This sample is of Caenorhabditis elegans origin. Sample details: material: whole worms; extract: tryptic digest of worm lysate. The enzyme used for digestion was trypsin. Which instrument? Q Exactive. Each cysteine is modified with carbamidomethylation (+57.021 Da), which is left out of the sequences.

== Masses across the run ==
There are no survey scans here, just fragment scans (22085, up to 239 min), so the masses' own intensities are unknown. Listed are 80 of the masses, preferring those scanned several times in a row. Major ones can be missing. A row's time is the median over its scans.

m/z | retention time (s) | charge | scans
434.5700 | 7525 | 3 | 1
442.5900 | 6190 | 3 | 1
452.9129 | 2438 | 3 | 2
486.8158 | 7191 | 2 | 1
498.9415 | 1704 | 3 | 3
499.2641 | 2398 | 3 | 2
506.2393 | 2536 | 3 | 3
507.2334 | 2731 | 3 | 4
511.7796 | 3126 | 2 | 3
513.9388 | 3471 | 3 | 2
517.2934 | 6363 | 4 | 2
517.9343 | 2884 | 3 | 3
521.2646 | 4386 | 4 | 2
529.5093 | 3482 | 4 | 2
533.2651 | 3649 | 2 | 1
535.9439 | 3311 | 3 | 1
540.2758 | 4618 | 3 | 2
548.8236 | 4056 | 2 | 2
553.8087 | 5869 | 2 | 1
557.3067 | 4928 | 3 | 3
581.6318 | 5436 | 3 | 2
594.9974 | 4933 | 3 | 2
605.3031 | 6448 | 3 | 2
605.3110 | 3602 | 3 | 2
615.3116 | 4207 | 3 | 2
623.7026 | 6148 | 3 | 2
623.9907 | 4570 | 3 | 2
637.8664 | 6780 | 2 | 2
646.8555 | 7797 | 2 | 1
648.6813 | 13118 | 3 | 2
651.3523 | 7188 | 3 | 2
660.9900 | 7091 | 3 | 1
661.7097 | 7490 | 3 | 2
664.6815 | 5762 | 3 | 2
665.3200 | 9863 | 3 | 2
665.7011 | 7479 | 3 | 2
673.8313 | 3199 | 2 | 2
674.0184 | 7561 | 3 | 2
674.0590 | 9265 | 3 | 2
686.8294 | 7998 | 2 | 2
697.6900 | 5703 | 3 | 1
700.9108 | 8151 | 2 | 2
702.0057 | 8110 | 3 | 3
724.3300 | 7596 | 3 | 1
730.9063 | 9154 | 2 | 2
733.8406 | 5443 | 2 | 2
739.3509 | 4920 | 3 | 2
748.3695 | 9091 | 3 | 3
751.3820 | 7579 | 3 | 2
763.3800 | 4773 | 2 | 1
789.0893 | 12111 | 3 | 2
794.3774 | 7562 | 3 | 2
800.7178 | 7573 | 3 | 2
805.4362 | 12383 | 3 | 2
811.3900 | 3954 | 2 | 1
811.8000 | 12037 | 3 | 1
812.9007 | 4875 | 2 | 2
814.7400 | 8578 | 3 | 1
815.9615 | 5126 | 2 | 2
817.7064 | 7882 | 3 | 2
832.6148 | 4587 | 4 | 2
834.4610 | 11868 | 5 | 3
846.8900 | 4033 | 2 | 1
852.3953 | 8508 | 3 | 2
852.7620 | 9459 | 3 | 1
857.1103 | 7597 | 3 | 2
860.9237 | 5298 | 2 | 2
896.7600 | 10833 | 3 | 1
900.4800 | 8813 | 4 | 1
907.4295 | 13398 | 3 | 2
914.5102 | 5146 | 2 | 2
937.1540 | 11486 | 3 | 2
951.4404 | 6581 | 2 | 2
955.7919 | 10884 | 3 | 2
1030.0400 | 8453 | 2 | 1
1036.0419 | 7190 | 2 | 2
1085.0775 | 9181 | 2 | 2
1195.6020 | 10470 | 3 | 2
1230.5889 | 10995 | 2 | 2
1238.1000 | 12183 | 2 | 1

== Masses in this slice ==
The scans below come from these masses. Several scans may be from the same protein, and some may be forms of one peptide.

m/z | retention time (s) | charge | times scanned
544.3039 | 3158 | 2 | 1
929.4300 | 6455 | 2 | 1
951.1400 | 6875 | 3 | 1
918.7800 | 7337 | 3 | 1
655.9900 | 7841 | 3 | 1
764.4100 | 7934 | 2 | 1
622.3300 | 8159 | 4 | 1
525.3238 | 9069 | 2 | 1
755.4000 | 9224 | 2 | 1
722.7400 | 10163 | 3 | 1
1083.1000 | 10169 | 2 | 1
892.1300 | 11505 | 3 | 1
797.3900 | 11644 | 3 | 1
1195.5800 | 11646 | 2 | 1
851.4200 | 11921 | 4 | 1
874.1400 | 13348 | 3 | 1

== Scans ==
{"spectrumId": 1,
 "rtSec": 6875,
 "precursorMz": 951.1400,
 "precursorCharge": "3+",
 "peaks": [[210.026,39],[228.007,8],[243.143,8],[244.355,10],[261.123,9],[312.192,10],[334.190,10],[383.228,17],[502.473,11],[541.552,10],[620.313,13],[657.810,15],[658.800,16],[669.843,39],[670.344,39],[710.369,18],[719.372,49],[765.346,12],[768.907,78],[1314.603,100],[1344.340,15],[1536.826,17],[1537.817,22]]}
Proposed peptides:
1) TPIAFLHGREDTVVPMSQSITMYEK with an M+1 precursor (60%)
2) none of these (40%)
Peak assignments: 312.19 is b3 | 383.23 is b4 | 657.81 is y11²⁺ | 669.84 is b12²⁺ | 670.34 is b12²⁺ isotope | 710.37 is b13-H2O²⁺ | 719.37 is b13²⁺ | 768.91 is b14²⁺ | 1314.60 is y11 | 1536.83 is b14 | 1537.82 is b14 isotope

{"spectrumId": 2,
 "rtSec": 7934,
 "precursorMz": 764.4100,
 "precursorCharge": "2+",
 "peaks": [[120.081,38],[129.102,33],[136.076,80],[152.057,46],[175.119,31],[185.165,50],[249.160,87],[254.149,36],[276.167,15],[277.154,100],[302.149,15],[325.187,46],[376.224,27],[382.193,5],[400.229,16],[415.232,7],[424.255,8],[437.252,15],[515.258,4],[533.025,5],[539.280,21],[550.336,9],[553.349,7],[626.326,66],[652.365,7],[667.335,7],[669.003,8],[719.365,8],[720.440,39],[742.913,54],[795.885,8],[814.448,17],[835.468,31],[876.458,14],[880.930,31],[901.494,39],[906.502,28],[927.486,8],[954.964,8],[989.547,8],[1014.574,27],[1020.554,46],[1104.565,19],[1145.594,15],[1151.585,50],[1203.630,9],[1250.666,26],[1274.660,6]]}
Proposed peptides:
1) YLVMNADGILYVR with an M+1 precursor (99%)
Peak assignments: 136.08 is imm Y | 175.12 is y1 | 249.16 is a2 | 277.15 is b2 | 376.22 is b3 | 437.25 is y3 | 550.34 is y4 | 720.44 is y6 | 835.47 is y7 | 906.50 is y8 | 1020.55 is y9 | 1151.59 is y10 | 1250.67 is y11

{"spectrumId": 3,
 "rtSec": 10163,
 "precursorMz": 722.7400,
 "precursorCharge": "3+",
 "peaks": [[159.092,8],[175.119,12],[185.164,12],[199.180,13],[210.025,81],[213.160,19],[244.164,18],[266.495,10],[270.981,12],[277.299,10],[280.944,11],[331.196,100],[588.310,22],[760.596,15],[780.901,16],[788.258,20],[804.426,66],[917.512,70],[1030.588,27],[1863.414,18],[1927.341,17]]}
Proposed peptides:
1) VLITGSSSGGYLILSCLISPK with an M+1 precursor (90%)
Peak assignments: 185.16 is a2 | 213.16 is b2 | 244.16 is y2 | 331.20 is y3 | 804.43 is y7 | 917.51 is y8 | 1030.59 is y9

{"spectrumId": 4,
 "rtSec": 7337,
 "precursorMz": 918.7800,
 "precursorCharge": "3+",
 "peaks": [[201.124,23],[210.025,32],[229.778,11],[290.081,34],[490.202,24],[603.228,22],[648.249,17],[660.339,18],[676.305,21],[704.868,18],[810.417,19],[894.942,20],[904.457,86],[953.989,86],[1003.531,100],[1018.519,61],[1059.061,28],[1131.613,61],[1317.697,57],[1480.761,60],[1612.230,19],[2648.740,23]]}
Proposed peptides:
1) SICEMQVVGGNVYWIEQNSVTGKR (90%)
Peak assignments: 201.12 is b2 | 290.08 is internal-CE | 490.20 is b4 | 603.23 is b5-H2O | 904.46 is y16²⁺ | 953.99 is y17²⁺ | 1003.53 is y18²⁺ | 1018.52 is y9 | 1059.06 is y19-NH3²⁺ | 1131.61 is y10 | 1317.70 is y11 | 1480.76 is y12

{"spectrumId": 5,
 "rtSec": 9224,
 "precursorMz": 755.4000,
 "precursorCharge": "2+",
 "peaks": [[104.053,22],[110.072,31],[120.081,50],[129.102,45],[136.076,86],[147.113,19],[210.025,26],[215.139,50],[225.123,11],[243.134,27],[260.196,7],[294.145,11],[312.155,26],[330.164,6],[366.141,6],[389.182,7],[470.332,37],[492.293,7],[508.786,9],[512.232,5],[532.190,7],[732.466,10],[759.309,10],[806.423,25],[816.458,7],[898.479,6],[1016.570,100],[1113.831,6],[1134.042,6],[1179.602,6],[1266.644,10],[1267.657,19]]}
Proposed peptides:
1) EISYPLWQLGFR with an M+1 precursor (80%)
2) none of these (20%)
Peak assignments: 120.08 is imm F | 136.08 is imm Y | 215.14 is a2 | 225.12 is b2-H2O | 243.13 is b2 | 312.16 is b3-H2O | 330.16 is b3 | 492.29 is y4 | 508.79 is y8²⁺ | 806.42 is y6 | 1016.57 is y8 | 1266.64 is y10 | 1267.66 is y10 isotope

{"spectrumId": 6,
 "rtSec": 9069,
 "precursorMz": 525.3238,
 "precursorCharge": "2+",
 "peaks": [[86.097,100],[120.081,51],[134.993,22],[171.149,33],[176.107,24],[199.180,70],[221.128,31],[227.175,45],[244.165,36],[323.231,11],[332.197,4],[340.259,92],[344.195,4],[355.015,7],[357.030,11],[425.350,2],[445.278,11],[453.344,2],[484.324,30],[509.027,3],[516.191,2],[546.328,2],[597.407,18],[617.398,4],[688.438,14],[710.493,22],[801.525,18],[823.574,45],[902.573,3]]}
Proposed peptides:
1) FTLAIFLPK (99%)
Peak assignments: 86.10 is imm L/I | 120.08 is imm F | 221.13 is a2 | 244.17 is y2 | 332.20 is internal-AIF | 344.20 is b3-H2O | 445.28 is internal-LAIF | 546.33 is b5 | 617.40 is y5 | 688.44 is y6 | 801.53 is y7 | 902.57 is y8

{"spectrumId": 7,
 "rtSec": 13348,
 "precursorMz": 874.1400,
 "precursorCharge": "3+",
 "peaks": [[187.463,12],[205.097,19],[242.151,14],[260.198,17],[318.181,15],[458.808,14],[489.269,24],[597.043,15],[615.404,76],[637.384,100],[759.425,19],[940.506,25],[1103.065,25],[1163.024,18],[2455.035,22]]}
Proposed peptides:
1) FGLVDALEKINGEYIQNLLNDLK with an M+1 precursor (35%)
2) FGLVDALEKIN(+0.98)GEYIQNLLNDLK (20%)
3) none of these (45%)
Peak assignments (best match): 205.10 is b2 | 260.20 is y2 | 318.18 is b3 | 489.27 is y4 | 940.51 is y8-NH3

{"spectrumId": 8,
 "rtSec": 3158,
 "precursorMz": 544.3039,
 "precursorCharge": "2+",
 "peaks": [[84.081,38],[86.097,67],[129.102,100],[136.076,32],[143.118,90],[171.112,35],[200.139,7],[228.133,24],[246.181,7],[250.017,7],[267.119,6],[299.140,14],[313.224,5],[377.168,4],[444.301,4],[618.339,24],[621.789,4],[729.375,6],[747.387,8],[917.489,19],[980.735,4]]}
Proposed peptides:
1) AVGIEPSISSK (90%)
Peak assignments: 84.08 is imm K-NH3 | 86.10 is imm L/I | 129.10 is y1-H2O | 143.12 is a2 | 171.11 is b2 | 200.14 is a3 | 228.13 is b3 | 618.34 is y6 | 729.38 is y7-H2O | 747.39 is y7 | 917.49 is y9

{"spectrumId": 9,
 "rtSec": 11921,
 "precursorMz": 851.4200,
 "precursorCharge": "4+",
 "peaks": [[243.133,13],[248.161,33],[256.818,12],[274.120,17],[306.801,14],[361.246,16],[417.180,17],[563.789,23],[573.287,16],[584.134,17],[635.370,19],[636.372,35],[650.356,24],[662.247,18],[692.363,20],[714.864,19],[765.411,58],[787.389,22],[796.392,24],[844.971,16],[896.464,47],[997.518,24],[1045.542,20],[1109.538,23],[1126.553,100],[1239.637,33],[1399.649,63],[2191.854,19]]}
Proposed peptides: unknown

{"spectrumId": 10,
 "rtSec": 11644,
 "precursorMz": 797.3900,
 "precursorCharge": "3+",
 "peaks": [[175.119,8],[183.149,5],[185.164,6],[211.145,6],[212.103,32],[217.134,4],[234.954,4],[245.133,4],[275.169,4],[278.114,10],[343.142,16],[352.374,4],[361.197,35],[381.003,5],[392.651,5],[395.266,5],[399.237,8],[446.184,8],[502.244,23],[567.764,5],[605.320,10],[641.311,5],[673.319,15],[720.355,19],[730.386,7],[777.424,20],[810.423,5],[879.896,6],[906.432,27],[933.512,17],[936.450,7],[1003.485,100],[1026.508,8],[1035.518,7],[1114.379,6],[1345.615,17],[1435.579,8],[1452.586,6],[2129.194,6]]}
Proposed peptides:
1) LVWMQWSLPNMPWDETSIR with an M+1 precursor (90%)
Peak assignments: 175.12 is y1 | 183.15 is internal-LP-CO | 185.16 is a2 | 211.15 is internal-LP | 212.10 is internal-PN | 343.14 is internal-PNM | 399.24 is b3 | 446.18 is internal-WMQ | 502.24 is y8²⁺ | 567.76 is y9²⁺ | 605.32 is y5 | 641.31 is b5-NH3 | 673.32 is y11²⁺ | 720.36 is y6 | 906.43 is y7 | 1003.49 is y8 | 1026.51 is b8-H2O | 1345.62 is y11

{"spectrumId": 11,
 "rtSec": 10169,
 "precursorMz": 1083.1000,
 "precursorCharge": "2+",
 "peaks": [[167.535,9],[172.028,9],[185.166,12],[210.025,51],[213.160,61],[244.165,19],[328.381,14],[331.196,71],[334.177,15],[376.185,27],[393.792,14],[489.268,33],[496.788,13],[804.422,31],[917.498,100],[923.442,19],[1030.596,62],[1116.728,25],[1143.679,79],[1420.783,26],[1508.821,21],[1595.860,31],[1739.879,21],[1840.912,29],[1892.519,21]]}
Proposed peptides:
1) VLITGSSSGGYLILSCLISPK (90%)
Peak assignments: 185.17 is a2 | 213.16 is b2 | 244.17 is y2 | 331.20 is y3 | 334.18 is internal-GYL | 804.42 is y7 | 917.50 is y8 | 1030.60 is y9 | 1143.68 is y10 | 1420.78 is y13

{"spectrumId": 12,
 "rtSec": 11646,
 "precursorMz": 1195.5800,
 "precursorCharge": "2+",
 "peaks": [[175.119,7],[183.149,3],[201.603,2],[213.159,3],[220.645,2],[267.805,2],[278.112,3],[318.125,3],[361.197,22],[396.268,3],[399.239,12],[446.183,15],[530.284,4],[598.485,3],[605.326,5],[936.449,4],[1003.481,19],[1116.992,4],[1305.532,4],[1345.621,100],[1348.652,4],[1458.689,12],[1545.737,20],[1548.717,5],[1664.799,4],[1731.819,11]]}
Proposed peptides:
1) LVWMQWSLPNMPWDETSIR with an M+1 precursor (98%)
Peak assignments: 175.12 is y1 | 213.16 is b2 | 318.13 is internal-WM | 399.24 is b3 | 446.18 is internal-WMQ | 530.28 is b4 | 605.33 is y5 | 1003.48 is y8 | 1345.62 is y11 | 1545.74 is y13 | 1731.82 is y14

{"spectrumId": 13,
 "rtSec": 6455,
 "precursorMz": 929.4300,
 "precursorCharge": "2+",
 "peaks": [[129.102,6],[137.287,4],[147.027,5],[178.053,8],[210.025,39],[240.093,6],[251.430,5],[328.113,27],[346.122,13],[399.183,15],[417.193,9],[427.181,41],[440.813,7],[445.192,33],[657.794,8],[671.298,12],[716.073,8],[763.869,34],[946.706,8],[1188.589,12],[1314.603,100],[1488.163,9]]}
Proposed peptides:
1) EDTVVPMSQSITMYEK (90%)
Peak assignments: 129.10 is y1-H2O | 328.11 is b3-H2O | 346.12 is b3 | 417.19 is a4 | 427.18 is b4-H2O | 445.19 is b4 | 657.79 is y11²⁺ | 671.30 is y5 | 1314.60 is y11

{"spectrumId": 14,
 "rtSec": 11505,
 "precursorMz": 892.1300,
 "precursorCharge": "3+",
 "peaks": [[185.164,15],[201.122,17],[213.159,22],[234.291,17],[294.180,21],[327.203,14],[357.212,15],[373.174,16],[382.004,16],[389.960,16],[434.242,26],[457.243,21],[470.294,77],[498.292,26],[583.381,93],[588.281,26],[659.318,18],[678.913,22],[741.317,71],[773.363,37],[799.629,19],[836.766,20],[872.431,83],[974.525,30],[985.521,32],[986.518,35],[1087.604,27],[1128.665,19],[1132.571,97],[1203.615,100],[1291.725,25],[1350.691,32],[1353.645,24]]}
Proposed peptides:
1) IKDLIPADSANNAFAFLVNAMYFK with an M+1 precursor (70%)
2) IKDLIPADSANN(+0.98)AFAFLVNAMYFK (15%)
3) IKDLIPADSAN(+0.98)NAFAFLVNAMYFK (15%)
Peak assignments (best match): 185.16 is internal-LV-CO | 213.16 is internal-LV | 294.18 is y2 | 327.20 is internal-LVN | 357.21 is b3 | 457.24 is y3 | 470.29 is b4 | 583.38 is b5 | 588.28 is y4 | 659.32 is y5 | 773.36 is y6 | 872.43 is y7 | 985.52 is y8 | 986.52 is y8 isotope | 1132.57 is y9 | 1203.62 is y10 | 1350.69 is y11

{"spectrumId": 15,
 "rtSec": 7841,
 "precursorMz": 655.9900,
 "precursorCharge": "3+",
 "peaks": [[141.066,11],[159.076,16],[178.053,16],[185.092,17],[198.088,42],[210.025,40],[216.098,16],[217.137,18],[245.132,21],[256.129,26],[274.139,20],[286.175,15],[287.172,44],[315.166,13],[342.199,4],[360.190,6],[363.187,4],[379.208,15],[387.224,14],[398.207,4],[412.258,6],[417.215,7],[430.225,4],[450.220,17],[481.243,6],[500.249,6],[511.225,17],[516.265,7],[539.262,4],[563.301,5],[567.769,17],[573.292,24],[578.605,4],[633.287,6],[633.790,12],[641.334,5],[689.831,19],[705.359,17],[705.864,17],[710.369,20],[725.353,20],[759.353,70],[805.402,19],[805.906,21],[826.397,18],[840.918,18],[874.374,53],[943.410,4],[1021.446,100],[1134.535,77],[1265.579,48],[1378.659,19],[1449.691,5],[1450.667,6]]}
Proposed peptides:
1) ASGVTTALMLFDGEGHGFR (99%)
Peak assignments: 141.07 is b2-H2O | 159.08 is b2 | 198.09 is b3-H2O | 216.10 is b3 | 217.14 is internal-LM-CO | 245.13 is internal-LM | 256.13 is internal-TTA-H2O | 274.14 is internal-TTA | 286.18 is internal-TAL | 287.17 is a4 | 315.17 is b4 | 379.21 is y3 | 387.22 is internal-TTAL | 398.21 is b5-H2O | 417.22 is internal-TALM | 511.23 is y9²⁺ | 516.27 is y4 | 567.77 is y10²⁺ | 573.29 is y5 | 633.29 is y11²⁺ | 689.83 is y12²⁺ | 725.35 is y13²⁺ | 759.35 is y7 | 826.40 is y15²⁺ | 874.37 is y8 | 1021.45 is y9 | 1134.54 is y10 | 1265.58 is y11 | 1378.66 is y12 | 1449.69 is y13 | 1450.67 is b15

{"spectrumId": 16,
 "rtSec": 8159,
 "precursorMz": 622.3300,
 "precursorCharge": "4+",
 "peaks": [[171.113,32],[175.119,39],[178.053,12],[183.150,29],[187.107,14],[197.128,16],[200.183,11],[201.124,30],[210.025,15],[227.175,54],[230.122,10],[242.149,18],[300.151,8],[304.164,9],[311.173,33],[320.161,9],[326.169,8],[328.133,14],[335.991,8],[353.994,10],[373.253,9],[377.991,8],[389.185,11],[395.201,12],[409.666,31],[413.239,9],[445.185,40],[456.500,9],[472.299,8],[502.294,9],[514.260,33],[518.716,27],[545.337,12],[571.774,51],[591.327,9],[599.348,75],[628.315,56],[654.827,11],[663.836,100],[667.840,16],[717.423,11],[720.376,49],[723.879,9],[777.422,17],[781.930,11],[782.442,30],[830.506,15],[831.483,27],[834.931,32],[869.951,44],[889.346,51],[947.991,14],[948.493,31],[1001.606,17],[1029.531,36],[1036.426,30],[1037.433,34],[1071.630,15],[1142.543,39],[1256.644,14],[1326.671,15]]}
Proposed peptides:
1) AAVSVYGVADLLALDEDTHKLER with an M+1 precursor (99%)
Peak assignments: 175.12 is y1 | 242.15 is b3 | 304.16 is y2 | 311.17 is b4-H2O | 320.16 is internal-VYG | 413.24 is internal-ADLL | 514.26 is y8²⁺ | 545.34 is y4 | 571.77 is y9²⁺ | 628.32 is y10²⁺ | 654.83 is y11-H2O²⁺ | 663.84 is y11²⁺ | 720.38 is y12²⁺ | 869.95 is y15²⁺ | 947.99 is y17²⁺ | 948.49 is y17²⁺ isotope | 1029.53 is y18²⁺ | 1142.54 is y9 | 1326.67 is y11

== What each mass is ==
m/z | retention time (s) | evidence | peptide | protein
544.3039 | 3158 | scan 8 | AVGIEPSISSK | dpf-4
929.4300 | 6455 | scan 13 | EDTVVPMSQSITMYEK | dpf-4
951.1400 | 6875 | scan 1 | TPIAFLHGREDTVVPMSQSITMYEK with an M+1 precursor (uncertain) | dpf-4, if the peptide is right
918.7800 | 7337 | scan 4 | SICEMQVVGGNVYWIEQNSVTGKR | dpf-4
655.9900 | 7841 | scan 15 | ASGVTTALMLFDGEGHGFR | dpf-4
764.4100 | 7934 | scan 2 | YLVMNADGILYVR with an M+1 precursor | dpf-4
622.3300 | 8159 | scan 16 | AAVSVYGVADLLALDEDTHKLER with an M+1 precursor | dpf-4
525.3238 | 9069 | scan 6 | FTLAIFLPK | srp-2
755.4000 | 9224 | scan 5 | EISYPLWQLGFR with an M+1 precursor (uncertain) | dpf-4, if the peptide is right
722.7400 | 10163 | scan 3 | VLITGSSSGGYLILSCLISPK with an M+1 precursor | dpf-4
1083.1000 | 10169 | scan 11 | VLITGSSSGGYLILSCLISPK | dpf-4
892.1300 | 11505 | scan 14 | IKDLIPADSANNAFAFLVNAMYFK with an M+1 precursor (uncertain) | srp-2
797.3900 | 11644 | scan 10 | LVWMQWSLPNMPWDETSIR with an M+1 precursor | dpf-4
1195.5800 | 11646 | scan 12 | LVWMQWSLPNMPWDETSIR with an M+1 precursor | dpf-4
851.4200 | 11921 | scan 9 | unknown | -
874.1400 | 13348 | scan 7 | FGLVDALEKINGEYIQNLLNDLK with an M+1 precursor (only a guess) | srp-2, if the peptide is right

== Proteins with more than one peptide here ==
- Scans 2, 3, 4, 8, 10, 11, 12, 13, 15 and 16: 8 peptides of Peptidase S9 prolyl oligopeptidase catalytic domain-containing protein (dpf-4, Q19086). These scans cover residues 26-49, 181-199, 285-297, 483-503, 508-530, 570-585, 588-606 and 625-635 of its 643 residues. Scans 1 and 5 may belong here too.
- Scans 6 and 14: 2 peptides of Serpin domain-containing protein (srp-2, O17365). These scans cover residues 137-160 and 217-225 of its 359 residues. Scan 7 may belong here too.